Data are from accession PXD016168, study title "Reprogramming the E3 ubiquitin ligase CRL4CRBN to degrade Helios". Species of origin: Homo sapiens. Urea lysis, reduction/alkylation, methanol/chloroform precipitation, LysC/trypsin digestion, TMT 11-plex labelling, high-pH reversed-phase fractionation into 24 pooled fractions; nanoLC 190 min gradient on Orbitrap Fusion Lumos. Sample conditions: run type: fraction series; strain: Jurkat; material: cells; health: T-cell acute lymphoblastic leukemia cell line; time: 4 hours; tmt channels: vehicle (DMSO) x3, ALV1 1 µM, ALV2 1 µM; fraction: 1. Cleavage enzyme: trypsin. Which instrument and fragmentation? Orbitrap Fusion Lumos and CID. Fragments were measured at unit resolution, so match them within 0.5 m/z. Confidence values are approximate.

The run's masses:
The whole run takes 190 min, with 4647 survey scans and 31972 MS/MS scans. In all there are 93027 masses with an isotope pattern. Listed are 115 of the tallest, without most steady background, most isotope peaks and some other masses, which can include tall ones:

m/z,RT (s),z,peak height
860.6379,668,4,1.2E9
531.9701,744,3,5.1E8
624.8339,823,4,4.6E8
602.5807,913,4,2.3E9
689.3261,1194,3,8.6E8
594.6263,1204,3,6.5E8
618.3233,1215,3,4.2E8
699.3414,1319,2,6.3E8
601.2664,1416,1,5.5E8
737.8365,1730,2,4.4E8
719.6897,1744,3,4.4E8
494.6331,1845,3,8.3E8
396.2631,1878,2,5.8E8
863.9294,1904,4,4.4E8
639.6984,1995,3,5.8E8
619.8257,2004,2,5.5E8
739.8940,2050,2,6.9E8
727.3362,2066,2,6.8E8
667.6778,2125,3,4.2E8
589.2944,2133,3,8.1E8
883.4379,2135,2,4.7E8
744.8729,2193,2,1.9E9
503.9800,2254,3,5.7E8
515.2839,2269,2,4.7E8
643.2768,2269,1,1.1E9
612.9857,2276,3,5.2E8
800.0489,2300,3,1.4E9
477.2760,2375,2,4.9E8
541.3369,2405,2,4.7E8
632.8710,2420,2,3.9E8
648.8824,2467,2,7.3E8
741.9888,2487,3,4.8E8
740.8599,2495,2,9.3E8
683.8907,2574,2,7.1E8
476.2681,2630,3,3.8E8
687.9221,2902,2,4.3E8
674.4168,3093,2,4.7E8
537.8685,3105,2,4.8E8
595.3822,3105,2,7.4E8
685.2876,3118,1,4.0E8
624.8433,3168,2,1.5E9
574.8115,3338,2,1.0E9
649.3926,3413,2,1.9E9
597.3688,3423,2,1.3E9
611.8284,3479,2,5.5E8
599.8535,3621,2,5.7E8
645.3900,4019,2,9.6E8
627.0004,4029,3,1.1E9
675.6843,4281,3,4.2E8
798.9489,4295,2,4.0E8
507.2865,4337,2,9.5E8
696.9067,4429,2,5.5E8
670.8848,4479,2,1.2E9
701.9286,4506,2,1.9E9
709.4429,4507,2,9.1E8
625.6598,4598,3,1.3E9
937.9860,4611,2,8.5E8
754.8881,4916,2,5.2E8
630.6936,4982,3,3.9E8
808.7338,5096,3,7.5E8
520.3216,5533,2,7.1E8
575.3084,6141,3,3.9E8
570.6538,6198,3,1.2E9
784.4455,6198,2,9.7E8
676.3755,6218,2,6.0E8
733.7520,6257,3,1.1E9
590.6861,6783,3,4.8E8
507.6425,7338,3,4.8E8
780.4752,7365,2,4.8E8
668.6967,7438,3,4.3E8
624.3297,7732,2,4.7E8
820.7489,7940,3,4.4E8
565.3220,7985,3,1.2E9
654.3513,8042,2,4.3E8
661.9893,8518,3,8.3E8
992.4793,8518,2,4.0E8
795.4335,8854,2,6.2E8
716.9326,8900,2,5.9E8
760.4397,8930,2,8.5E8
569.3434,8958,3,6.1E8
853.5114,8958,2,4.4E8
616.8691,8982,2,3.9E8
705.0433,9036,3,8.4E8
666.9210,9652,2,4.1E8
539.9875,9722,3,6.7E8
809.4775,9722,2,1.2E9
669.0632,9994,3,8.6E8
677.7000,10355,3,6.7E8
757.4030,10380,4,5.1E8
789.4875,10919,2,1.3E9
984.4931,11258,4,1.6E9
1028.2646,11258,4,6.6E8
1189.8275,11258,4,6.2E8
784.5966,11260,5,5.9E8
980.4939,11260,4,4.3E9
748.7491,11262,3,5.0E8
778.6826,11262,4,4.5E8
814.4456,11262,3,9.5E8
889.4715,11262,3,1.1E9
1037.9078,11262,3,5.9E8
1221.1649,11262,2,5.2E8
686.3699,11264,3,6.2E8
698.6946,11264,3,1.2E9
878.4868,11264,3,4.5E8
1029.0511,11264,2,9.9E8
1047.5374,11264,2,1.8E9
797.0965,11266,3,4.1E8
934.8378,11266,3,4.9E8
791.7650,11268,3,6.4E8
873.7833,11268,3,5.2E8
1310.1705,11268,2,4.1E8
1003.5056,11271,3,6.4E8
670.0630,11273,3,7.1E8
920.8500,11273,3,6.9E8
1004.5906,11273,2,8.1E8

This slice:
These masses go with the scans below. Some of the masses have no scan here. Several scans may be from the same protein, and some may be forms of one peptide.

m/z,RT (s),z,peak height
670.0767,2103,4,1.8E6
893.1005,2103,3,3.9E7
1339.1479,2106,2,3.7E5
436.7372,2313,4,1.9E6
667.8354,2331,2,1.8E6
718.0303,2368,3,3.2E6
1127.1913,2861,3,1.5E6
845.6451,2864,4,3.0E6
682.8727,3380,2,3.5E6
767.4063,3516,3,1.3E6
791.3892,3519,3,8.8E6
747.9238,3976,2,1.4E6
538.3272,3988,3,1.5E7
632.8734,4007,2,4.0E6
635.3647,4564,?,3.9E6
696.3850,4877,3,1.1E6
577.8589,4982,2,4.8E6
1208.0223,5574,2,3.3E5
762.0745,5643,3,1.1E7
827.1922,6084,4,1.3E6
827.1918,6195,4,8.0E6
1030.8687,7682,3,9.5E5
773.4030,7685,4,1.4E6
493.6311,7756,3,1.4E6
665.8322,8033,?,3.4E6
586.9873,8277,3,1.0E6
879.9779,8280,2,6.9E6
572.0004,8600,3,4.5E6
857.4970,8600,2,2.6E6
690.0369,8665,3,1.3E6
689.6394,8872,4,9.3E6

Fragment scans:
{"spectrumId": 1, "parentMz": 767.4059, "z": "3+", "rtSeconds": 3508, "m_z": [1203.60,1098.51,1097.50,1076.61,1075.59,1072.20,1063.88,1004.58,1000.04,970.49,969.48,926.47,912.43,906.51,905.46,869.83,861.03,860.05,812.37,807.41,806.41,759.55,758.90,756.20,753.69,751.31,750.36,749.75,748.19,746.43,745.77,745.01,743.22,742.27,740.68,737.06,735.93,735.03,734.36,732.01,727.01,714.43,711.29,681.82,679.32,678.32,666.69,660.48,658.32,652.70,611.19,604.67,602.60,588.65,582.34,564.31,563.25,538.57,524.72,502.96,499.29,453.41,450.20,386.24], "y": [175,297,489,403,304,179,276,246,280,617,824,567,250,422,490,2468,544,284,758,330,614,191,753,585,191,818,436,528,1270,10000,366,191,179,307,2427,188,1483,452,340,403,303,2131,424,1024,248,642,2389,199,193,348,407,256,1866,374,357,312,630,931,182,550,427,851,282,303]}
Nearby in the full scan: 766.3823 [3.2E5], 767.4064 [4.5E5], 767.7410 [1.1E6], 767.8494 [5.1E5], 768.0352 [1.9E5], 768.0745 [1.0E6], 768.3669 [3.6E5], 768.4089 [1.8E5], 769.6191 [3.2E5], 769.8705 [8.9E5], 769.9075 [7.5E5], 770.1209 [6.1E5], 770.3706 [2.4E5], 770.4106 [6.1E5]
Ion assignments: {"450.20": "y3", "563.25": "y4", "678.32": "y5", "806.41": "y6", "969.48": "y7", "1097.50": "y8", "860.05": "y14(2+)", "386.24": "b1", "582.34": "b3", "905.46": "b6", "453.41": "b6(2+)", "1004.58": "b7", "1075.59": "b8", "538.57": "b8(2+)", "602.60": "b9(2+)", "666.69": "b10(2+)", "748.19": "b11(2+)", "869.83": "b13(2+)", "807.41": "y6 iso1", "970.49": "y7 iso1", "1098.51": "y8 iso1"}
Top hit: [+229.1629]-RPVPPEVAQQYQDIM[+15.9949]QR
Reliability: secure
From: Coiled-coil and C2 domain-containing protein 1A (CC2D1A, Q6P1N0)

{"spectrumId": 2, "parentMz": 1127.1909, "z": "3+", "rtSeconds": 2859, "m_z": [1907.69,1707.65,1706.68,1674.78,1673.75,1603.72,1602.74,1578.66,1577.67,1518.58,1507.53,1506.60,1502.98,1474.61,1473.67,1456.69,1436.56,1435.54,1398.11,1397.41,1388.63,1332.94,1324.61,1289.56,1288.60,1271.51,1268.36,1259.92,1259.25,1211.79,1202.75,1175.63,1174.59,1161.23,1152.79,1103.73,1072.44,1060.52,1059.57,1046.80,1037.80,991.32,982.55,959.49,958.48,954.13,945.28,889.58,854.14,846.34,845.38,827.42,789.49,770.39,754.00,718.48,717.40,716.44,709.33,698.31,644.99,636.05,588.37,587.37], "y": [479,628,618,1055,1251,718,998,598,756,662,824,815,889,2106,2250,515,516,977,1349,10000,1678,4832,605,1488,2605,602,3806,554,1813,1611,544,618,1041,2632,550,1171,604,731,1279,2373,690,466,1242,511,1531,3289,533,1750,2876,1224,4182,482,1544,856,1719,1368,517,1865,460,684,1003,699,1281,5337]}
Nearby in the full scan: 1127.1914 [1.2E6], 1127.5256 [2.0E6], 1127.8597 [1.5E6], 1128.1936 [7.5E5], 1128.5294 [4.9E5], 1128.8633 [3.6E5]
Ion assignments: {"587.37": "y3", "716.44": "y4", "845.38": "y5", "958.48": "y6", "1059.57": "y7", "1174.59": "y8", "1288.60": "y9", "1473.67": "y11", "1602.74": "y12", "1673.75": "y13", "770.39": "b5", "1072.44": "b8", "1435.54": "b11", "718.48": "b11(2+)", "1506.60": "b12", "754.00": "b12(2+)", "1577.67": "b13", "789.49": "b13(2+)", "1706.68": "b14", "854.14": "b14(2+)", "889.58": "b15(2+)", "954.13": "b16(2+)", "982.55": "b17(2+)", "1103.73": "b19(2+)", "1161.23": "b20(2+)", "1268.36": "b22(2+)", "1332.94": "b23(2+)", "1397.41": "b24(2+)", "1502.98": "b26(2+)", "698.31": "y4-H2O", "827.42": "y5-H2O", "1456.69": "y11-NH3", "1271.51": "b10-NH3", "1259.25": "b22-H2O(2+)", "644.99": "b10(2+) or y9(2+)", "1046.80": "y17(2+) or b18(2+)", "1211.79": "y20(2+) or b21(2+)", "588.37": "y3 iso1", "717.40": "y4 iso1", "846.34": "y5 iso1", "959.49": "y6 iso1", "1060.52": "y7 iso1", "1175.63": "y8 iso1", "1289.56": "y9 iso1", "1507.53": "b12 iso1", "1578.66": "b13 iso1", "1603.72": "y12 iso1", "1674.78": "y13 iso1", "1707.65": "b14 iso1"}
Top hit: [+229.1629]-DSSHNSTNSEFAAEAEGQNDTIEEPNK[+229.1629]
Reliability: secure
From: 3'-5' RNA nuclease TATDN2 (TATDN2, Q93075)

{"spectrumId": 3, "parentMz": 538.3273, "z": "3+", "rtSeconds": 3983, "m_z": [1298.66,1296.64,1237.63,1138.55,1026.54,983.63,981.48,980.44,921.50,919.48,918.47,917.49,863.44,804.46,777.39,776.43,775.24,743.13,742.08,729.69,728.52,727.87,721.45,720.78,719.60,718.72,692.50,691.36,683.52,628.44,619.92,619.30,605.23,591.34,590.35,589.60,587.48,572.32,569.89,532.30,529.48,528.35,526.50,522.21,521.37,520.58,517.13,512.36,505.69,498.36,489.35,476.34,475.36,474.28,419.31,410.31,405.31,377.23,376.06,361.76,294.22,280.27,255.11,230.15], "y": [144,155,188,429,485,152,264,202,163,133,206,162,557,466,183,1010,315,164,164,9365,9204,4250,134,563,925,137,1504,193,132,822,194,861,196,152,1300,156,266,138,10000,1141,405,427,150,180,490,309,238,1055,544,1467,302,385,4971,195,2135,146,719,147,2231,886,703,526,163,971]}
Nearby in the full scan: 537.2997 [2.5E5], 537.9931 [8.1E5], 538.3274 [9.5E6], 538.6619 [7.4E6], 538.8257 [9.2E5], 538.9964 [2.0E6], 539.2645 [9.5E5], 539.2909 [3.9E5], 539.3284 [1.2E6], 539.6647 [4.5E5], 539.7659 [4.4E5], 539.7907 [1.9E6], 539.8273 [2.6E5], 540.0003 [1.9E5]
Ion assignments: {"475.36": "y2", "590.35": "y3", "776.43": "y4", "863.44": "y5", "1026.54": "y6", "587.48": "b1", "294.22": "b1(2+)", "419.31": "b3(2+)", "512.36": "b4(2+)", "1138.55": "b5", "569.89": "b5(2+)", "1237.63": "b6", "619.30": "b6(2+)", "376.06": "b2(2+) or y1", "532.30": "p-H2O(3+)", "476.34": "y2 iso1", "591.34": "y3 iso1", "777.39": "y4 iso1"}
Top hit: [+229.1629]-K[+229.1629]YSWDVK[+229.1629]
Reliability: secure
From: Pseudouridine-5'-phosphatase (PUDP, Q08623)

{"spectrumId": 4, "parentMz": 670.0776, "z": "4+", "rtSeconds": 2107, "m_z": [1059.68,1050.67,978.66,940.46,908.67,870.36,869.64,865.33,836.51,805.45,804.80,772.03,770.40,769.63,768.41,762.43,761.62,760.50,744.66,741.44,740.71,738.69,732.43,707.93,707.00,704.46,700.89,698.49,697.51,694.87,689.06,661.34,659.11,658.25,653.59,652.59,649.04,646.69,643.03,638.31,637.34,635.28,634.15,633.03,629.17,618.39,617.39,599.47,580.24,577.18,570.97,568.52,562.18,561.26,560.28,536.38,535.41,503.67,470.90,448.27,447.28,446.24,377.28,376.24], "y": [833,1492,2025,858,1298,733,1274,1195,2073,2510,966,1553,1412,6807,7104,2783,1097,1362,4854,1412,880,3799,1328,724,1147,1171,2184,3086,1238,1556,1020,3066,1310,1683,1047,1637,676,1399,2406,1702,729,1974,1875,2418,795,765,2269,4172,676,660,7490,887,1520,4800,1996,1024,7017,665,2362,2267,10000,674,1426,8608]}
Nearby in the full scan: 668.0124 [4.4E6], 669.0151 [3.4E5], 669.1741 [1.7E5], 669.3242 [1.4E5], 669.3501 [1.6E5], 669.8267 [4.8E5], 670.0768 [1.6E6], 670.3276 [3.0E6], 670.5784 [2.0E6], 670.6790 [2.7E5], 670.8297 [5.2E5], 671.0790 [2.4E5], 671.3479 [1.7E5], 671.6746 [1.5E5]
Ion assignments: {"376.24": "y1", "447.28": "y2", "560.28": "y3", "617.39": "y4", "704.46": "y5", "503.67": "y9(2+)", "568.52": "y10(2+)", "633.03": "y11(2+)", "697.51": "y12(2+)", "804.80": "y15(2+)", "869.64": "y16(2+)", "446.24": "b2", "561.26": "b3", "658.25": "b4", "940.46": "b7", "535.41": "b8(2+)", "643.03": "b11(2+)", "772.03": "b13(2+)", "836.51": "b14(2+)", "865.33": "b15(2+)", "698.49": "b12-H2O(2+)", "599.47": "y4-H2O or b10(2+)", "377.28": "y1 iso1", "448.27": "y2 iso1", "562.18": "b3 iso1", "618.39": "y4 iso1"}
Top hit: [+229.1629]-SEDPPGQEAGSEEEGSSASGLAK[+229.1629]
Reliability: secure
From: Clustered mitochondria protein homolog (CLUH, O75153)

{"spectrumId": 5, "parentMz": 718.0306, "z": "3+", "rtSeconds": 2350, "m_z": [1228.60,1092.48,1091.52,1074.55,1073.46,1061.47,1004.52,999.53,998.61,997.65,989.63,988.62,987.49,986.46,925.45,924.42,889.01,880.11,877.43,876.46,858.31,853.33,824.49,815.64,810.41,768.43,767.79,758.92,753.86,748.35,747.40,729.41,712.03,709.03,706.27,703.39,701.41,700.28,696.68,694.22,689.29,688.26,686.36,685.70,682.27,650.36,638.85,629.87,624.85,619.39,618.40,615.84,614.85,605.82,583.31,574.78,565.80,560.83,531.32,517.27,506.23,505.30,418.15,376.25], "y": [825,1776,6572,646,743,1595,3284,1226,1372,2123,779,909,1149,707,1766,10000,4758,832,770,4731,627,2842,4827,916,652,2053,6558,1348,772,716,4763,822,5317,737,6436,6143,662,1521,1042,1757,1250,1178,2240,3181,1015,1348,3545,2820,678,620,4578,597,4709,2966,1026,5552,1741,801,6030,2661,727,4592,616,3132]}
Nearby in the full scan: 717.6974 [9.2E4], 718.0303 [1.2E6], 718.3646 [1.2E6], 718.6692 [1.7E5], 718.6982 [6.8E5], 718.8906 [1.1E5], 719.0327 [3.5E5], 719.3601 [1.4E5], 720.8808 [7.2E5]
Ion assignments: {"376.25": "y1", "505.30": "y2", "618.40": "y3", "747.40": "y4", "876.46": "y5", "1004.52": "y6", "1091.52": "y7", "1228.60": "y8", "614.85": "y8(2+)", "650.36": "y9(2+)", "706.27": "b5", "853.33": "b6", "924.42": "b7", "1061.47": "b8", "531.32": "b8(2+)", "574.78": "b9(2+)", "638.85": "b10(2+)", "703.39": "b11(2+)", "767.79": "b12(2+)", "824.49": "b13(2+)", "889.01": "b14(2+)", "729.41": "y4-H2O", "986.46": "y6-H2O", "987.49": "y6-NH3", "1073.46": "y7-H2O", "605.82": "y8-H2O(2+)", "688.26": "b5-H2O", "565.80": "b9-H2O(2+)", "629.87": "b10-H2O(2+)", "758.92": "b12-H2O(2+)", "880.11": "b14-H2O(2+)", "712.03": "p-H2O(3+)", "506.23": "y2 iso1", "619.39": "y3 iso1", "748.35": "y4 iso1", "877.43": "y5 iso1", "925.45": "b7 iso1", "988.62": "y6-NH3 iso1", "1092.48": "y7 iso1"}
Top hit: [+229.1629]-GASC[+57.0215]TFAHSQEELEK[+229.1629]
Reliability: secure
From: Roquin-1 (RC3H1, Q5TC82)

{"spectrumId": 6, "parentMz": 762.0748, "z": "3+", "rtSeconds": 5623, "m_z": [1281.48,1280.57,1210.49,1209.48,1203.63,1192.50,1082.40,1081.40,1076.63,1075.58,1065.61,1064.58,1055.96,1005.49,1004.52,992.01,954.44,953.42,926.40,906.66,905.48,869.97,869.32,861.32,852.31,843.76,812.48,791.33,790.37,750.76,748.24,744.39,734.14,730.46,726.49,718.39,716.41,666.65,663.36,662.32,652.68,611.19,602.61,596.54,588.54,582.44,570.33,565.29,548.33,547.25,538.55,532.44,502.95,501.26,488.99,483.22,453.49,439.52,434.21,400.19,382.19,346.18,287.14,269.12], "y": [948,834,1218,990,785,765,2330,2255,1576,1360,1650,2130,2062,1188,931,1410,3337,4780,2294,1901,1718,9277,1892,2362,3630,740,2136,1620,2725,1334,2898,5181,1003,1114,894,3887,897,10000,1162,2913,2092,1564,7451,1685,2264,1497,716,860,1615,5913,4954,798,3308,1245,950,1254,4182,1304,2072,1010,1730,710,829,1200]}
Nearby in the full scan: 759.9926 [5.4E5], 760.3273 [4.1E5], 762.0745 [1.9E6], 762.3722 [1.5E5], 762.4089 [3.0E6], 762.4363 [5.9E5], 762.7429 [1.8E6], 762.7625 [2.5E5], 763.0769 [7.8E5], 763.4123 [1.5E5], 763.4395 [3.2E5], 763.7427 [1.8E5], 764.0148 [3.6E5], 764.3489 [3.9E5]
Relative to scan 1, the neutral mass is about 15.99 Da lighter. Recurring here: scan 1's b6, b6(2+), b7, b8, b8(2+), b9(2+), b10(2+) and b11(2+). Shifted by that mass: scan 1's y3 to 434.21, y4 to 547.25, y5 to 662.32, y6 to 790.37, y7 to 953.42.
Ion assignments: {"434.21": "y3", "547.25": "y4", "662.32": "y5", "790.37": "y6", "953.42": "y7", "1081.40": "y8", "1209.48": "y9", "1280.57": "y10", "852.31": "y14(2+)", "483.22": "b2", "582.44": "b3", "905.48": "b6", "453.49": "b6(2+)", "1004.52": "b7", "502.95": "b7(2+)", "1075.58": "b8", "538.55": "b8(2+)", "1203.63": "b9", "602.61": "b9(2+)", "666.65": "b10(2+)", "748.24": "b11(2+)", "869.32": "b13(2+)", "992.01": "b15(2+)", "532.44": "y8-H2O(2+)", "1192.50": "y9-NH3", "548.33": "y4 iso1", "663.36": "y5 iso1", "791.33": "y6 iso1", "954.44": "y7 iso1"}
Top hit: [+229.1629]-RPVPPEVAQQYQDIMQR
Reliability: secure
From: Coiled-coil and C2 domain-containing protein 1A (CC2D1A, Q6P1N0)

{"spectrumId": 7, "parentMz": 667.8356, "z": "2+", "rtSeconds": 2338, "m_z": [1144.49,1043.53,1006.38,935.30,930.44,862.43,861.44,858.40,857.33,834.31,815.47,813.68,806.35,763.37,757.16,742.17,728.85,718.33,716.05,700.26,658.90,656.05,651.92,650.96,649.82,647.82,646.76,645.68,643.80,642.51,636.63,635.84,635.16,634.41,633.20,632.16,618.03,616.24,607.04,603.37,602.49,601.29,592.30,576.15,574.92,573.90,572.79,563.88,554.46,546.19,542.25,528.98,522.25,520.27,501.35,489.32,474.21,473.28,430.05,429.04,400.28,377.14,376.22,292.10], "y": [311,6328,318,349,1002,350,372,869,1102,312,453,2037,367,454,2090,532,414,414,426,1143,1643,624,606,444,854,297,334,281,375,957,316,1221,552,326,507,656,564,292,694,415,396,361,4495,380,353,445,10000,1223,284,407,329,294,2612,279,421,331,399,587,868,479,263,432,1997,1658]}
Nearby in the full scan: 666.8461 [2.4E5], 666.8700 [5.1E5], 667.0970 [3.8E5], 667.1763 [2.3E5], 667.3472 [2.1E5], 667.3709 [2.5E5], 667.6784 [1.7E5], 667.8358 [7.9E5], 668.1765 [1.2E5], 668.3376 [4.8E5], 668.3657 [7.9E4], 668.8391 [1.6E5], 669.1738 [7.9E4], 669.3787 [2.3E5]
Ion assignments: {"292.10": "y3", "520.27": "y5", "635.16": "y6", "763.37": "y7", "834.31": "y8", "935.30": "y9", "1006.38": "y10", "400.28": "b2", "501.35": "b3", "700.26": "b5", "815.47": "b6", "930.44": "b7", "1043.53": "b8", "1144.49": "b9", "554.46": "b4-H2O", "473.28": "a3", "658.90": "p-H2O(2+)"}
Top hit: [+229.1629]-VATAQDDITGD
Reliability: secure
From: T-complex protein 1 subunit zeta (CCT6A, P40227)

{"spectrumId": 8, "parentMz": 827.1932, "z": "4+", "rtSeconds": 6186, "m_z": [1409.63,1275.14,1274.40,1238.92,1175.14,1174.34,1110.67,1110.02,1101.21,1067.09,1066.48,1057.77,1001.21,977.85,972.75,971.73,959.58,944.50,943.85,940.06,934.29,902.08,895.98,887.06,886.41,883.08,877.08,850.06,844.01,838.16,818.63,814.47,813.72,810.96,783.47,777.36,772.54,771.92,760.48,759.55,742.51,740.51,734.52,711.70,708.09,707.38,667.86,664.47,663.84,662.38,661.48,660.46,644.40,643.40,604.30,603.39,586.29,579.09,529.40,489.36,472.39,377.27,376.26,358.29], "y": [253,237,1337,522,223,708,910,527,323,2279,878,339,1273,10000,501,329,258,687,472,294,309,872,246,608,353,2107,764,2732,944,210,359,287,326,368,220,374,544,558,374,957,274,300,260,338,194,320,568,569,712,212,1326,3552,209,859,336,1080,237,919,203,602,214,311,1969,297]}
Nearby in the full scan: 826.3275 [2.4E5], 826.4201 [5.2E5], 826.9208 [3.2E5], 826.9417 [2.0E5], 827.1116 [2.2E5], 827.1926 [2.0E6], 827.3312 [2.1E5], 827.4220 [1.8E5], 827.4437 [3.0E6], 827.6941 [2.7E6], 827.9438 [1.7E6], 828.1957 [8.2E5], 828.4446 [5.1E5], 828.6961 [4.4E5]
Ion assignments: {"376.26": "y1", "489.36": "y2", "603.39": "y3", "660.46": "y4", "759.55": "y5", "959.58": "y7", "529.40": "b5(2+)", "579.09": "b6(2+)", "707.38": "b9(2+)", "771.92": "b10(2+)", "886.41": "b12(2+)", "972.75": "b14(2+)", "1001.21": "b15(2+)", "1110.02": "b17(2+)", "1274.40": "b20(2+)", "643.40": "y4-NH3", "742.51": "y5-NH3", "1066.48": "b16(2+) or y19-H2O(2+)", "377.27": "y1 iso1", "604.30": "y3 iso1", "644.40": "y4-NH3 iso1", "661.48": "y4 iso1", "760.48": "y5 iso1"}
Top hit: [+229.1629]-QK[+229.1629]PMNVGLSETQN[+0.9840]GGMSQEAVGNIK[+229.1629]
Reliability: probable
Other contenders: [+229.1629]-QK[+229.1629]PMNVGLSETQ[+0.9840]NGGMSQEAVGNIK[+229.1629] (outside chance)
The fragments leave the site open.
From: ATP-dependent RNA helicase DDX18 (DDX18, Q9NVP1)

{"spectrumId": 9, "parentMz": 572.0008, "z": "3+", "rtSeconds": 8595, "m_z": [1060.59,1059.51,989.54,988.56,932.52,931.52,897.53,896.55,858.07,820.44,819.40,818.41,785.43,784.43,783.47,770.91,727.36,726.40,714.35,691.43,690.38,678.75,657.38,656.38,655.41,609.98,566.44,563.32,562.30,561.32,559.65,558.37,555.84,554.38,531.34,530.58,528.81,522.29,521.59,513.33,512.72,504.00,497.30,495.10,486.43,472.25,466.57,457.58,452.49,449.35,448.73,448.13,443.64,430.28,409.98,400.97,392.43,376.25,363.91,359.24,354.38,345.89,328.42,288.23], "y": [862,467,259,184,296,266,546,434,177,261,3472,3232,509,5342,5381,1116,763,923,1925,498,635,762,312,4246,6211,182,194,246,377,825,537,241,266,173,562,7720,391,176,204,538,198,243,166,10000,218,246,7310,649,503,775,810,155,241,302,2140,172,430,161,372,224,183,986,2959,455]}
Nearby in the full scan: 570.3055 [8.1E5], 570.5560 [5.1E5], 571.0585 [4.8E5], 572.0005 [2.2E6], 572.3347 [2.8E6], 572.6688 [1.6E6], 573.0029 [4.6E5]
Ion assignments: {"288.23": "y2", "359.24": "y3", "558.37": "y5", "655.41": "y6", "328.42": "y6(2+)", "726.40": "y7", "363.91": "y7(2+)", "783.47": "y8", "392.43": "y8(2+)", "896.55": "y9", "448.73": "y9(2+)", "561.32": "b3", "690.38": "b4", "345.89": "b4(2+)", "818.41": "b5", "409.98": "b5(2+)", "931.52": "b6", "988.56": "b7", "495.10": "b7(2+)", "1059.51": "b8", "530.58": "b8(2+)", "714.35": "b12(2+)", "770.91": "b13(2+)", "562.30": "b3 iso1"}
Top hit: [+229.1629]-AFLEQIGAPQAALR
Reliability: secure
From: tRNA wybutosine-synthesizing protein 4 (LCMT2, O60294)

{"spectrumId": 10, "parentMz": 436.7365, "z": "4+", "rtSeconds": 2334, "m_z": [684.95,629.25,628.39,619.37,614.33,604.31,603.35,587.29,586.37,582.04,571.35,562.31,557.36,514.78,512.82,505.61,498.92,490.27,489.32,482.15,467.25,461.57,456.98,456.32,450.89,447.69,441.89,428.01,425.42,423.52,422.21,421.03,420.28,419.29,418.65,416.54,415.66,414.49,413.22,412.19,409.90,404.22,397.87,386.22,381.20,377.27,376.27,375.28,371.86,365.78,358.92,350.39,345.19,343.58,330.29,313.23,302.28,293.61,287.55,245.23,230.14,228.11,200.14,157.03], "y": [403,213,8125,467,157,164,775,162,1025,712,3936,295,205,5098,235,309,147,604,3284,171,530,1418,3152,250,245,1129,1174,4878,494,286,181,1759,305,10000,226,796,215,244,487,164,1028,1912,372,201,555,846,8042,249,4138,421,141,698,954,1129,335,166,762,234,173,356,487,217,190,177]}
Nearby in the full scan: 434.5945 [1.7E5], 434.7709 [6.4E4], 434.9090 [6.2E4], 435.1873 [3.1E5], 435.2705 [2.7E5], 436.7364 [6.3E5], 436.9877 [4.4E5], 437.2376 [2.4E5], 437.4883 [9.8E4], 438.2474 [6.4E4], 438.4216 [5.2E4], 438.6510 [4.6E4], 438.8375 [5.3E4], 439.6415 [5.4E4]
Ion assignments: {"376.27": "y1", "489.32": "y2", "603.35": "y3", "345.19": "b1", "514.78": "b6(2+)", "343.58": "b6(3+)", "571.35": "b7(2+)", "628.39": "b8(2+)", "419.29": "b8(3+)", "684.95": "b9(2+)", "456.98": "b9(3+)", "586.37": "y3-NH3", "461.57": "y9-H2O(3+) or y9-NH3(3+)", "377.27": "y1 iso1", "490.27": "y2 iso1", "587.29": "y3-NH3 iso1", "604.31": "y3 iso1"}
Top hit: [+229.1629]-DHHFDM[+15.9949]INIK[+229.1629]
Reliability: secure
From: NADH dehydrogenase [ubiquinone] 1 alpha subcomplex assembly factor 4 (NDUFAF4, Q9P032)

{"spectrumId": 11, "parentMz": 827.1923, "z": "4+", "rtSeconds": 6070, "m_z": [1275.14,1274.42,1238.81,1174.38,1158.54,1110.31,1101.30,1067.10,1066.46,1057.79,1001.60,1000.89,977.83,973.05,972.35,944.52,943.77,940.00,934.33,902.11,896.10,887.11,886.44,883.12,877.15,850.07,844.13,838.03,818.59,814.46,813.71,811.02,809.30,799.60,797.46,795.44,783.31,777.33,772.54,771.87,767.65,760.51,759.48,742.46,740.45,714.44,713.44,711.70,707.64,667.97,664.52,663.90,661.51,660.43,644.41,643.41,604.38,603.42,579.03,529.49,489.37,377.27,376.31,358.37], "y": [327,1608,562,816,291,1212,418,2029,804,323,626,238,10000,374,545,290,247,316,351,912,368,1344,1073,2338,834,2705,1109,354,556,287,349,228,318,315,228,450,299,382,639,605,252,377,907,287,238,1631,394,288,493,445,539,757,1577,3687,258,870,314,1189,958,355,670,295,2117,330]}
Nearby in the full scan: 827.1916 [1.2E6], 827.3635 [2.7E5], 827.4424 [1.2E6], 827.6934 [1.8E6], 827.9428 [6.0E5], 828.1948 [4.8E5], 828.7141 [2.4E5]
Same precursor as scan 8, but 2 min earlier. Recurring here: scan 8's b12(2+), b17(2+), b20(2+), y1, y2, y3, y4 and y5.
Ion assignments: {"376.31": "y1", "489.37": "y2", "603.42": "y3", "660.43": "y4", "759.48": "y5", "579.03": "b6(2+)", "663.90": "b8(2+)", "886.44": "b12(2+)", "1110.31": "b17(2+)", "1174.38": "b18(2+)", "1274.42": "b20(2+)", "643.41": "y4-NH3", "742.46": "y5-NH3", "977.83": "y24-H2O(3+) or b24(3+)", "1066.46": "b16(2+) or y19-H2O(2+)", "377.27": "y1 iso1", "604.38": "y3 iso1", "644.41": "y4-NH3 iso1", "661.51": "y4 iso1", "760.51": "y5 iso1"}
Top hit: [+229.1629]-QK[+229.1629]PMNVGLSETQN[+0.9840]GGMSQEAVGNIK[+229.1629]
Reliability: probable
From: ATP-dependent RNA helicase DDX18 (DDX18, Q9NVP1)

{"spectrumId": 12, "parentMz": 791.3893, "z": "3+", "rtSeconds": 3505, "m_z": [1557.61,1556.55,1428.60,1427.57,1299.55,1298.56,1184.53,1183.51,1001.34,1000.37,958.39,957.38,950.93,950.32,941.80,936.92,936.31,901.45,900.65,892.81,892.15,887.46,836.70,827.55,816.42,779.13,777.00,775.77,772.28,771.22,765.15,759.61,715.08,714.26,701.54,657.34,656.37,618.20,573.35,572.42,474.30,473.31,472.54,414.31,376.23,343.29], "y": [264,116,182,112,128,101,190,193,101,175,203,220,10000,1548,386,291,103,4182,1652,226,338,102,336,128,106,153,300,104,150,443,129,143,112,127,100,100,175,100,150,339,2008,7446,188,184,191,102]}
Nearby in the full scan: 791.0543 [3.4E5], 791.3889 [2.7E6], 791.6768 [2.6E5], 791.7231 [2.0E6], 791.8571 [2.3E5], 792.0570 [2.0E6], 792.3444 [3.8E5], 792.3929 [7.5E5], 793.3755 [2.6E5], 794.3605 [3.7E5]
Ion assignments: {"473.31": "y2", "572.42": "y3", "414.31": "b2", "771.22": "b5", "957.38": "b7", "1183.51": "b9", "1298.56": "b10", "836.70": "b13(2+)", "900.65": "b14(2+)", "950.32": "b15(2+)", "892.15": "b14-H2O(2+)", "474.30": "y2 iso1", "573.35": "y3 iso1", "772.28": "b5 iso1"}
Top hit: [+229.1629]-LANQDEGPEDEEDEVPK[+229.1629]
Reliability: secure
From: Coiled-coil and C2 domain-containing protein 1A (CC2D1A, Q6P1N0)

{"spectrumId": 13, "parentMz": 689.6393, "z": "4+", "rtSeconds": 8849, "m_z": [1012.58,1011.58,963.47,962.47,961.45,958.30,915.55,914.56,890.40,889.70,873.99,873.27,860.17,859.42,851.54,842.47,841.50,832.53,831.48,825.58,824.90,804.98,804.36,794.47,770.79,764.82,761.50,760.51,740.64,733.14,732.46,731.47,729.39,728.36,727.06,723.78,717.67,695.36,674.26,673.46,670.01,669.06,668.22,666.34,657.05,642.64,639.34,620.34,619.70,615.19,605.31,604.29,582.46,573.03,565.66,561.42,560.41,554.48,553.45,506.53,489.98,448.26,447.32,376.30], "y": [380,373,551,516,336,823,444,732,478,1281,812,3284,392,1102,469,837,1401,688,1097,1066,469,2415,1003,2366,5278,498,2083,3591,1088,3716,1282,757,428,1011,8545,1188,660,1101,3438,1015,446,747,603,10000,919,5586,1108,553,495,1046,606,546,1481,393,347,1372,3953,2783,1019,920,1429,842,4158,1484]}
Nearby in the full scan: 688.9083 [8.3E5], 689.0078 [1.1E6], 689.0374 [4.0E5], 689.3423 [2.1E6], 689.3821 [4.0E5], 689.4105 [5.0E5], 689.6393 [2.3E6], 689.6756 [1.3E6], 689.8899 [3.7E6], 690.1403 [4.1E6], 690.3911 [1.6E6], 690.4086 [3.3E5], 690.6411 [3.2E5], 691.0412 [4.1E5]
Ion assignments: {"376.30": "y1", "447.32": "y2", "560.41": "y3", "673.46": "y4", "760.51": "y5", "831.48": "y6", "914.56": "y7", "1011.58": "y8", "824.90": "y13(2+)", "889.70": "y14(2+)", "958.30": "y15(2+)", "728.36": "b5", "841.50": "b6", "489.98": "b7(2+)", "554.48": "b8(2+)", "740.64": "b11(2+)", "873.27": "b13(2+)", "642.64": "b15(3+)", "666.34": "b16(3+)", "733.14": "b18(3+)", "770.79": "b19(3+)", "639.34": "y15(3+) or y10(2+)", "695.36": "y11(2+) or b17(3+)", "448.26": "y2 iso1", "561.42": "y3 iso1", "729.39": "b5 iso1", "761.50": "y5 iso1", "832.53": "y6 iso1", "842.47": "b6 iso1", "915.55": "y7 iso1"}
Top hit: [+229.1629]-DGNVLLHEMQIQHPT[-18.0106]ASLIAK[+229.1629]
Reliability: probable
From: T-complex protein 1 subunit zeta (CCT6A, P40227)

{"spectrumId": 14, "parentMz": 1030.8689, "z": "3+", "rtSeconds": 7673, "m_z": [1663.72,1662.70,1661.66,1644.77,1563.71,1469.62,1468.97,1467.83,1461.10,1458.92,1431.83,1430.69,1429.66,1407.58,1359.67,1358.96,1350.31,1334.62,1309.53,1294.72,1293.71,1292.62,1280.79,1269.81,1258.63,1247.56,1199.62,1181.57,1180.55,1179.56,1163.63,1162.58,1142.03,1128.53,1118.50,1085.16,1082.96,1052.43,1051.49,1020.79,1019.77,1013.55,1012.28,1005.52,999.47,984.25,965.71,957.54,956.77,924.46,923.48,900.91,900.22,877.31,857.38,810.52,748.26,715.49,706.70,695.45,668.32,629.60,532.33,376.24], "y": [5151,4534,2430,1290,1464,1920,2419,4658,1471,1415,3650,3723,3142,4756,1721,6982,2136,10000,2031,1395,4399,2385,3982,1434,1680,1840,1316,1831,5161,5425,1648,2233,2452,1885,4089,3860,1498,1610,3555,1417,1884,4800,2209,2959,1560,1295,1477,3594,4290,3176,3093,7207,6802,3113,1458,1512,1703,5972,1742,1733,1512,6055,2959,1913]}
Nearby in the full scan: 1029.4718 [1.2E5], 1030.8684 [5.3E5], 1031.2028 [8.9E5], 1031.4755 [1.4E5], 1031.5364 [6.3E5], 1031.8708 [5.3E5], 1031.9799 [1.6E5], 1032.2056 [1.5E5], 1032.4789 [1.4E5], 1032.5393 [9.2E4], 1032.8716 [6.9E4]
Ion assignments: {"376.24": "y1", "532.33": "y3", "695.45": "y4", "923.48": "y6", "1051.49": "y7", "1179.56": "y8", "1292.62": "y9", "1429.66": "y10", "715.49": "y10(2+)", "1118.50": "y18(2+)", "668.32": "b4", "1661.66": "b14", "900.22": "b15(2+)", "956.77": "b16(2+)", "1142.03": "b19(2+)", "1162.58": "y8-NH3", "1012.28": "b8 or b17-NH3(2+)", "1052.43": "y7 iso1", "1163.63": "y8-NH3 iso1"}
Top hit: [+229.1629]-PNLNSTGVNMMSSVHLQQNNYGVK[+229.1629]
Reliability: secure
From: Activity-dependent neuroprotector homeobox protein (ADNP, Q9H2P0)

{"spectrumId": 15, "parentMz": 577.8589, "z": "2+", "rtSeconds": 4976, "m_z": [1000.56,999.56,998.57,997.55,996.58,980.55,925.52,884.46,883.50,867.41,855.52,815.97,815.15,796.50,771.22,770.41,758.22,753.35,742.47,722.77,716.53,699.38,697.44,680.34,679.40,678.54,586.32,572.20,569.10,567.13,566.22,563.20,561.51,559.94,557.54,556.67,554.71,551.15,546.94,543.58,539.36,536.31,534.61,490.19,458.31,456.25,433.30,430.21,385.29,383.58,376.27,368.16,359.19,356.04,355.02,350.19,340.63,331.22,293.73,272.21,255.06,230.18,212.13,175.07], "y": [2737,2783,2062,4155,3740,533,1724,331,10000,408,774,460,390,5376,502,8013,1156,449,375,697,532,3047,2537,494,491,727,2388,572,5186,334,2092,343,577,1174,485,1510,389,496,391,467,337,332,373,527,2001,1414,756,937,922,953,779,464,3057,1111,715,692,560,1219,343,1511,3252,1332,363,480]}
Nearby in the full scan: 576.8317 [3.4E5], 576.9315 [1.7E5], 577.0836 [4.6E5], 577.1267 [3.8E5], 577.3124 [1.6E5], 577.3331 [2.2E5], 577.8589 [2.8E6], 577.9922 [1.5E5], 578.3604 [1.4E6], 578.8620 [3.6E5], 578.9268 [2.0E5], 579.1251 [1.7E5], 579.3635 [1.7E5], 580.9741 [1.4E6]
Ion assignments: {"175.07": "y1", "272.21": "y2", "385.29": "y3", "456.25": "y4", "697.44": "y6", "796.50": "y7", "359.19": "b1", "458.31": "b2", "586.32": "b3", "699.38": "b4", "770.41": "b5", "883.50": "b6", "980.55": "b7", "368.16": "y3-NH3", "680.34": "y6-NH3", "753.35": "b5-NH3", "331.22": "a1", "430.21": "a2", "742.47": "a5", "855.52": "a6", "569.10": "p-H2O(2+)", "771.22": "b5 iso1", "884.46": "b6 iso1"}
Top hit: [+229.1629]-EVQLALPR
Reliability: secure
From: Single Ig IL-1-related receptor (SIGIRR, Q6IA17)

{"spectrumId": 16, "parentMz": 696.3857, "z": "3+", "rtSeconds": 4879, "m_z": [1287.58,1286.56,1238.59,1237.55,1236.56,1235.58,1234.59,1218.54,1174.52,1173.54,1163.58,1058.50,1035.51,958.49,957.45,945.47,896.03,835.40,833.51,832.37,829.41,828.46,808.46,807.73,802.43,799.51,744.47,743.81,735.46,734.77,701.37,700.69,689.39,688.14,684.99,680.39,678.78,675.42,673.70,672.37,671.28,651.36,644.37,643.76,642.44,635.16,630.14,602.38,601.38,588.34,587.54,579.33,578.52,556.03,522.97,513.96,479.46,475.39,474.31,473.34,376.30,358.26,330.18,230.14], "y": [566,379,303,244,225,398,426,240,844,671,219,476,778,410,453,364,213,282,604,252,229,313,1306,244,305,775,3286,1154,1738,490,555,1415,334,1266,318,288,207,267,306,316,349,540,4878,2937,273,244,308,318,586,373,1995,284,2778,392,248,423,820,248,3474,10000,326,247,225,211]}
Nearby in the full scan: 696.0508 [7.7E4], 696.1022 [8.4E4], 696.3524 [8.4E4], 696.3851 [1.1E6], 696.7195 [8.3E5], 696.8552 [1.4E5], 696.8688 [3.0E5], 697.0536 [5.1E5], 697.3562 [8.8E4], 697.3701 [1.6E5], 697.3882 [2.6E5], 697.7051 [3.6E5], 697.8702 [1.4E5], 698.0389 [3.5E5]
Ion assignments: {"376.30": "y1", "473.34": "y2", "601.38": "y3", "688.14": "y4", "828.46": "b5", "957.45": "b6", "479.46": "b6(2+)", "1173.54": "b8", "1286.56": "b9", "643.76": "b9(2+)", "700.69": "b10(2+)", "743.81": "b11(2+)", "358.26": "y1-H2O", "578.52": "b8-H2O(2+)", "587.54": "b8(2+) or b3", "474.31": "y2 iso1"}
Top hit: [+229.1629]-NENLQESEILSQPK[+229.1629]
Reliability: secure
From: Partner and localizer of BRCA2 (PALB2, Q86YC2)

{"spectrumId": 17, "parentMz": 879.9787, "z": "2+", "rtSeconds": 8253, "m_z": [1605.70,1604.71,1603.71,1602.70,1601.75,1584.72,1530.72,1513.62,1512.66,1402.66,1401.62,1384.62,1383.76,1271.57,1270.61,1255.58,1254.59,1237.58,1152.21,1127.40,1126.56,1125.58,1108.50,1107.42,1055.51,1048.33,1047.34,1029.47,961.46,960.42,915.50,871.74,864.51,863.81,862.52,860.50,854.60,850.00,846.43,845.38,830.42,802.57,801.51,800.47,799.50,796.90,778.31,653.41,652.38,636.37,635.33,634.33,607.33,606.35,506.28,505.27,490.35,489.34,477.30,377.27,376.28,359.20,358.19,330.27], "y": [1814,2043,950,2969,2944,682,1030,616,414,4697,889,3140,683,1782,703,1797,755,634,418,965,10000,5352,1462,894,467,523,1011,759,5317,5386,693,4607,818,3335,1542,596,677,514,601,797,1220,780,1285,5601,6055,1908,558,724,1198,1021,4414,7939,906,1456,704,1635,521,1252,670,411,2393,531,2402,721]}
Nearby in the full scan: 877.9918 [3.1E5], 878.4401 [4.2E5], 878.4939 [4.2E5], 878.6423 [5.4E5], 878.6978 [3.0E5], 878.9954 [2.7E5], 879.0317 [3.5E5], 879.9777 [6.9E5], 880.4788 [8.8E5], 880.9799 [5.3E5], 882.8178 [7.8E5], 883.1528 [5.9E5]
Ion assignments: {"376.28": "y1", "489.34": "y2", "652.38": "y3", "799.50": "y4", "1125.58": "y7", "1254.59": "y8", "1401.62": "y9", "358.19": "b1", "505.27": "b2", "634.33": "b3", "845.38": "b5", "960.42": "b6", "1107.42": "b7", "1270.61": "b8", "1108.50": "y7-NH3", "1237.58": "y8-NH3", "330.27": "a1", "477.30": "a2", "606.35": "a3", "377.27": "y1 iso1", "490.35": "y2 iso1", "506.28": "b2 iso1"}
Top hit: [+229.1629]-QFEPNDFYLK[+229.1629]
Reliability: secure
From: Activity-dependent neuroprotector homeobox protein (ADNP, Q9H2P0)

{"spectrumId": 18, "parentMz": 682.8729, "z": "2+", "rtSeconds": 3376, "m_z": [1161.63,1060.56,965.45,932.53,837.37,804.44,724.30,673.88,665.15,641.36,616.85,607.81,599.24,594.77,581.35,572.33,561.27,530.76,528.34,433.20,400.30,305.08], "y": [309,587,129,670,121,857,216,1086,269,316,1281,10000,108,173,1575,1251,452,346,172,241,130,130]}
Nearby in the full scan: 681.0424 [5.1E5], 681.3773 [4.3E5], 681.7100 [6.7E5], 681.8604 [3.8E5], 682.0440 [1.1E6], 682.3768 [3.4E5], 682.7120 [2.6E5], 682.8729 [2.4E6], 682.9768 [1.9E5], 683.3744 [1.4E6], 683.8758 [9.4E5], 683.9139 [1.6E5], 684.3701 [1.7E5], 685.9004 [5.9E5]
Ion assignments: {"305.08": "y3", "433.20": "y4", "561.27": "y5", "724.30": "y6", "837.37": "y7", "965.45": "y8", "400.30": "b2", "528.34": "b3", "641.36": "b4", "804.44": "b5", "932.53": "b6", "1060.56": "b7", "1161.63": "b8", "673.88": "p-H2O(2+)"}
Top hit: [+229.1629]-AVQLYQQTAN
Reliability: secure
From: Gamma-soluble NSF attachment protein (NAPG, Q99747)

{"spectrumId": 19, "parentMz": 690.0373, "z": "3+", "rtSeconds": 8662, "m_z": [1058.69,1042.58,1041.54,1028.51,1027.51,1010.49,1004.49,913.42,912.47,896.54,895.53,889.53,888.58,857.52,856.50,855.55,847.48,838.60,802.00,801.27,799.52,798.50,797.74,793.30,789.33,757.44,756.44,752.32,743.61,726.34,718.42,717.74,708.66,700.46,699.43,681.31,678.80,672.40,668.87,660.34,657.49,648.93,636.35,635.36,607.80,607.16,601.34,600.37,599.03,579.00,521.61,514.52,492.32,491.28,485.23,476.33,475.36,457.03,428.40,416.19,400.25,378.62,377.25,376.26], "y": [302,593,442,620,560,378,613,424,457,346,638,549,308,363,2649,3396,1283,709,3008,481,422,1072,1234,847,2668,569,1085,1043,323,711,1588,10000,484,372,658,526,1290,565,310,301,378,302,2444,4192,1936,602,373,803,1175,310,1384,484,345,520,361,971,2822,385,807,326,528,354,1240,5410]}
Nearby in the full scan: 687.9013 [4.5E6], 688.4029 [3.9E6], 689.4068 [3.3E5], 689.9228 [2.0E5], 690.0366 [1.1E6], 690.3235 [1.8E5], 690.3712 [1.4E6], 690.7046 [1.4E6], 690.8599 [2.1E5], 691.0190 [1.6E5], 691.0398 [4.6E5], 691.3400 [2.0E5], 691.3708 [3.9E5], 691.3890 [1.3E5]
Ion assignments: {"376.26": "y1", "475.36": "y2", "635.36": "y3", "798.50": "y4", "912.47": "y5", "1027.51": "y6", "607.80": "y7(2+)", "400.25": "b2", "600.37": "b4", "699.43": "b5", "756.44": "b6", "855.55": "b7", "428.40": "b7(2+)", "1041.54": "b8", "521.61": "b8(2+)", "717.74": "b11(2+)", "797.74": "b12(2+)", "1010.49": "y6-NH3", "377.25": "y1 iso1", "476.33": "y2 iso1", "601.34": "b4 iso1", "700.46": "b5 iso1", "757.44": "b6 iso1"}
Top hit: [+229.1629]-VAAEVGVWDNYC[+57.0215]VK[+229.1629]
Reliability: secure
From: T-complex protein 1 subunit zeta (CCT6A, P40227)

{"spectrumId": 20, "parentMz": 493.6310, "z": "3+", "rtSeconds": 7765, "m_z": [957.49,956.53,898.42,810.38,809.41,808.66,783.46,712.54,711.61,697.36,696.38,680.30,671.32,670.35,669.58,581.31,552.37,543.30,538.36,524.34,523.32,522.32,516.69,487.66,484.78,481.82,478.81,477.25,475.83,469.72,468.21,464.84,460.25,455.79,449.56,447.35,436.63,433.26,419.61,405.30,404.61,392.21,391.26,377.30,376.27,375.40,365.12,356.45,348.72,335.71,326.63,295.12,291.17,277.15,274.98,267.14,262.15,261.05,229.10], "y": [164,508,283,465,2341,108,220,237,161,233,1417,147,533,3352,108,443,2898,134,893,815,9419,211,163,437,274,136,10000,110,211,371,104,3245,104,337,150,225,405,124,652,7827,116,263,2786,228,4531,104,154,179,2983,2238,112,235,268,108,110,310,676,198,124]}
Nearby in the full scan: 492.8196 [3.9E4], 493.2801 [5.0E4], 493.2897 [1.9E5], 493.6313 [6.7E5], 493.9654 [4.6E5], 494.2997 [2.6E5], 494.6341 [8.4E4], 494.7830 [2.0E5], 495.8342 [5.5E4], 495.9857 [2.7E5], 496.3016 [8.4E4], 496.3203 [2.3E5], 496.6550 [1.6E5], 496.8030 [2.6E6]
Ion assignments: {"376.27": "y1", "523.32": "y2", "262.15": "y2(2+)", "670.35": "y3", "335.71": "y3(2+)", "783.46": "y4", "898.42": "y5", "581.31": "b3", "291.17": "b3(2+)", "696.38": "b4", "348.72": "b4(2+)", "809.41": "b5", "405.30": "b5(2+)", "956.53": "b6", "478.81": "b6(2+)", "552.37": "b7(2+)", "469.72": "b6-H2O(2+)", "377.30": "y1 iso1", "524.34": "y2 iso1", "671.32": "y3 iso1", "697.36": "b4 iso1", "810.38": "b5 iso1", "957.49": "b6 iso1"}
Top hit: [+229.1629]-HTLDIFFK[+229.1629]
Reliability: secure
From: DNA polymerase kappa (POLK, Q9UBT6)

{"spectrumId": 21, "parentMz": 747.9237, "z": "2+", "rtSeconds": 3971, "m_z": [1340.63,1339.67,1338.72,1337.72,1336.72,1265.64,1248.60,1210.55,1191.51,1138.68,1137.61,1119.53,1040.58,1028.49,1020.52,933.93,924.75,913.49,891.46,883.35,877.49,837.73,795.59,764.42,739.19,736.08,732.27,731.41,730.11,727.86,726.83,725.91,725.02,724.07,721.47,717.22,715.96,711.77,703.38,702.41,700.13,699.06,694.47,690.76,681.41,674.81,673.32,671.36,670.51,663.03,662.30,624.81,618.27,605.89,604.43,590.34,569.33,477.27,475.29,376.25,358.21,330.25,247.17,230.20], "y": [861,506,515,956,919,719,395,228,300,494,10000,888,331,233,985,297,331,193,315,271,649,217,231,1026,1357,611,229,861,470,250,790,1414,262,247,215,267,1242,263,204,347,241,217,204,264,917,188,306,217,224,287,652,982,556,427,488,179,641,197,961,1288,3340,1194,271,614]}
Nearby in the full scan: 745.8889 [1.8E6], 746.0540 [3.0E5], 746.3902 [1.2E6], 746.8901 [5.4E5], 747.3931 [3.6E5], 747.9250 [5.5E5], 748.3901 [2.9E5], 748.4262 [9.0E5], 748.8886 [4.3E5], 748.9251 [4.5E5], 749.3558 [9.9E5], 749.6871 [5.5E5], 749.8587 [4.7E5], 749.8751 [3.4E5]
Ion assignments: {"376.25": "y1", "475.29": "y2", "604.43": "y3", "764.42": "y4", "877.49": "y5", "1040.58": "y6", "1137.61": "y7", "569.33": "y7(2+)", "358.21": "b1", "618.27": "b3", "731.41": "b4", "891.46": "b5", "1020.52": "b6", "1119.53": "b7", "330.25": "a1", "590.34": "a3", "739.19": "p-H2O(2+)", "732.27": "b4 iso1", "1138.68": "y7 iso1"}
Top hit: [+229.1629]-QPYLC[+57.0215]EVK[+229.1629]
Reliability: secure
From: DNA polymerase kappa (POLK, Q9UBT6)

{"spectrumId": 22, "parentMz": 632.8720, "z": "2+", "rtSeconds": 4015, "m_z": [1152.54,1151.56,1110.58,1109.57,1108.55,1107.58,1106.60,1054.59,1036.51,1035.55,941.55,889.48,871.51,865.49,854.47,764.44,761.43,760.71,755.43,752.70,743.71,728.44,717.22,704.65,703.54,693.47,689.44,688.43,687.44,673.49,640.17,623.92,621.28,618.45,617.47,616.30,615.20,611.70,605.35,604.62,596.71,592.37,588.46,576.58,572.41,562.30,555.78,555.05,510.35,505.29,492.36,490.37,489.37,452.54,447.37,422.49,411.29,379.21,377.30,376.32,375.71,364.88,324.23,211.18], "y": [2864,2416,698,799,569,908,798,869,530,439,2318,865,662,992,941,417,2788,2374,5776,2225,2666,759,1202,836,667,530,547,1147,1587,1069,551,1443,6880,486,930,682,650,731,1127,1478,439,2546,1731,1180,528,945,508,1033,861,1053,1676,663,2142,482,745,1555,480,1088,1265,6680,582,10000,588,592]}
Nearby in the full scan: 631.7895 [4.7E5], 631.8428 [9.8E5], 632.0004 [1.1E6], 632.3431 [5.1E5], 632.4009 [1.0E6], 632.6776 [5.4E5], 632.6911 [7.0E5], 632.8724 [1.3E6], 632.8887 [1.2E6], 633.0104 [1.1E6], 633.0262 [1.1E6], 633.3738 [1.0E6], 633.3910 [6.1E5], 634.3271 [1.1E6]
Ion assignments: none
Top hit: no confident match

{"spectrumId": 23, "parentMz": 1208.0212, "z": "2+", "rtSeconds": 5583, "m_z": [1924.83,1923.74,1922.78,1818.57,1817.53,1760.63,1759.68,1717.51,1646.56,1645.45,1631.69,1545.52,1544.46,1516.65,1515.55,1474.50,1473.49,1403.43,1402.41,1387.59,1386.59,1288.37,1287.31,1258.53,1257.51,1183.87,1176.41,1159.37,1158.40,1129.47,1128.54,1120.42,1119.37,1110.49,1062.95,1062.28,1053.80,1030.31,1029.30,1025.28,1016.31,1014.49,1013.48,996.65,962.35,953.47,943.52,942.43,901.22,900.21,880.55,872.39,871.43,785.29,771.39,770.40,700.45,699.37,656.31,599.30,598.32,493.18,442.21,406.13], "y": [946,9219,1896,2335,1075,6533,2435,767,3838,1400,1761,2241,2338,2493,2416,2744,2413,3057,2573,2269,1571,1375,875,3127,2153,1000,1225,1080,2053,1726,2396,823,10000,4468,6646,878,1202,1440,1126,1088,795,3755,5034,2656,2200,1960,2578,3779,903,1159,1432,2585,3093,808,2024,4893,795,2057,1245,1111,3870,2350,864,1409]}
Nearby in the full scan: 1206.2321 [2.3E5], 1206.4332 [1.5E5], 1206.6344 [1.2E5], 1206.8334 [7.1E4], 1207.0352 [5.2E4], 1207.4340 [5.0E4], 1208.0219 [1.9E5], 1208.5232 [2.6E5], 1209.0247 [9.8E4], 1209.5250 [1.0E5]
Ion assignments: {"406.13": "y4", "493.18": "y5", "656.31": "y6", "785.29": "y7", "900.21": "y8", "1029.30": "y9", "1158.40": "y10", "1287.31": "y11", "1402.41": "y12", "1473.49": "y13", "1544.46": "y14", "1645.45": "y15", "1817.53": "y17", "442.21": "b2", "598.32": "b4", "699.37": "b5", "770.40": "b6", "871.43": "b7", "942.43": "b8", "1013.48": "b9", "1128.54": "b10", "1257.51": "b11", "1386.59": "b12", "1515.55": "b13", "1759.68": "b15", "1922.78": "b16", "1110.49": "b10-H2O", "599.30": "b4 iso1", "700.45": "b5 iso1", "771.39": "b6 iso1", "943.52": "b8 iso1", "1014.49": "b9 iso1", "1129.47": "b10 iso1", "1159.37": "y10 iso1", "1474.50": "y13 iso1", "1516.65": "b13 iso1", "1545.52": "y14 iso1"}
Top hit: [+229.1629]-PDGVTATAADEEEDEYSGGLC[+57.0215]
Reliability: secure
From: Gamma-soluble NSF attachment protein (NAPG, Q99747)

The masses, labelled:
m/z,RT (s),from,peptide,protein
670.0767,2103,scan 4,[+229.1629]-SEDPPGQEAGSEEEGSSASGLAK[+229.1629],CLUH
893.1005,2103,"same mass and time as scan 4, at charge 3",[+229.1629]-SEDPPGQEAGSEEEGSSASGLAK[+229.1629],CLUH
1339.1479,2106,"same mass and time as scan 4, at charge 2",[+229.1629]-SEDPPGQEAGSEEEGSSASGLAK[+229.1629],CLUH
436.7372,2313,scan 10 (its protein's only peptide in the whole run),[+229.1629]-DHHFDM[+15.9949]INIK[+229.1629],NDUFAF4 (rests on one peptide)
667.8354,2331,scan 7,[+229.1629]-VATAQDDITGD,CCT6A
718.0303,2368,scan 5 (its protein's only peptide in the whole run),[+229.1629]-GASC[+57.0215]TFAHSQEELEK[+229.1629],RC3H1 (rests on one peptide)
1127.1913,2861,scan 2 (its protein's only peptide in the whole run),[+229.1629]-DSSHNSTNSEFAAEAEGQNDTIEEPNK[+229.1629],TATDN2 (rests on one peptide)
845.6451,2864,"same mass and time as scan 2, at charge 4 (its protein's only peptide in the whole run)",[+229.1629]-DSSHNSTNSEFAAEAEGQNDTIEEPNK[+229.1629],TATDN2 (rests on one peptide)
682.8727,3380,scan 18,[+229.1629]-AVQLYQQTAN,NAPG
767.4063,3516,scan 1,[+229.1629]-RPVPPEVAQQYQDIM[+15.9949]QR,CC2D1A
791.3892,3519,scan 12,[+229.1629]-LANQDEGPEDEEDEVPK[+229.1629],CC2D1A
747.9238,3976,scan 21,[+229.1629]-QPYLC[+57.0215]EVK[+229.1629],POLK
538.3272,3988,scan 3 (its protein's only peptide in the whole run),[+229.1629]-K[+229.1629]YSWDVK[+229.1629],PUDP (rests on one peptide)
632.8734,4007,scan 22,unknown,-
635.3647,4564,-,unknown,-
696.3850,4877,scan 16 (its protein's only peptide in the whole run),[+229.1629]-NENLQESEILSQPK[+229.1629],PALB2 (rests on one peptide)
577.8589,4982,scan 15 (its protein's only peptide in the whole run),[+229.1629]-EVQLALPR,SIGIRR (rests on one peptide)
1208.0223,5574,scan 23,[+229.1629]-PDGVTATAADEEEDEYSGGLC[+57.0215],NAPG
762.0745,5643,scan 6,[+229.1629]-RPVPPEVAQQYQDIMQR,CC2D1A
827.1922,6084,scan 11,[+229.1629]-QK[+229.1629]PMNVGLSETQN[+0.9840]GGMSQEAVGNIK[+229.1629],DDX18
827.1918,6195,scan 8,[+229.1629]-QK[+229.1629]PMNVGLSETQN[+0.9840]GGMSQEAVGNIK[+229.1629] (site uncertain),DDX18
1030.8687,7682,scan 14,[+229.1629]-PNLNSTGVNMMSSVHLQQNNYGVK[+229.1629],ADNP
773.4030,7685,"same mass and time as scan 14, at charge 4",[+229.1629]-PNLNSTGVNMMSSVHLQQNNYGVK[+229.1629],ADNP
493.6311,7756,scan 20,[+229.1629]-HTLDIFFK[+229.1629],POLK
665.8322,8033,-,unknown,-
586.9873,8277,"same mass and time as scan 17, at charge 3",[+229.1629]-QFEPNDFYLK[+229.1629],ADNP
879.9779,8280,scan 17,[+229.1629]-QFEPNDFYLK[+229.1629],ADNP
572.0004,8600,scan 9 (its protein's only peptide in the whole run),[+229.1629]-AFLEQIGAPQAALR,LCMT2 (rests on one peptide)
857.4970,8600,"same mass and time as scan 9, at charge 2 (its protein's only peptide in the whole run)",[+229.1629]-AFLEQIGAPQAALR,LCMT2 (rests on one peptide)
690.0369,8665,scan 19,[+229.1629]-VAAEVGVWDNYC[+57.0215]VK[+229.1629],CCT6A
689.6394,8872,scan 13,[+229.1629]-DGNVLLHEMQIQHPT[-18.0106]ASLIAK[+229.1629],CCT6A

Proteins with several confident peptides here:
- Scans 1, 6 and 12: 2 peptides of Coiled-coil and C2 domain-containing protein 1A (CC2D1A, Q6P1N0). These scans cover residues 435-451 and 870-886 of its 951 residues.
- Scans 7, 13 and 19: 3 peptides of T-complex protein 1 subunit zeta (CCT6A, P40227). These scans cover residues 59-90 and 488-501 of its 531 residues.
- Scans 14 and 17: 2 peptides of Activity-dependent neuroprotector homeobox protein (ADNP, Q9H2P0). These scans cover residues 40-49 and 312-335 of its 1102 residues.
- Scans 18 and 23: 2 peptides of Gamma-soluble NSF attachment protein (NAPG, Q99747). These scans cover residues 133-142 and 292-312 of its 312 residues.
- Scans 20 and 21: 2 peptides of DNA polymerase kappa (POLK, Q9UBT6). These scans cover residues 765-772 and 863-870 of its 870 residues.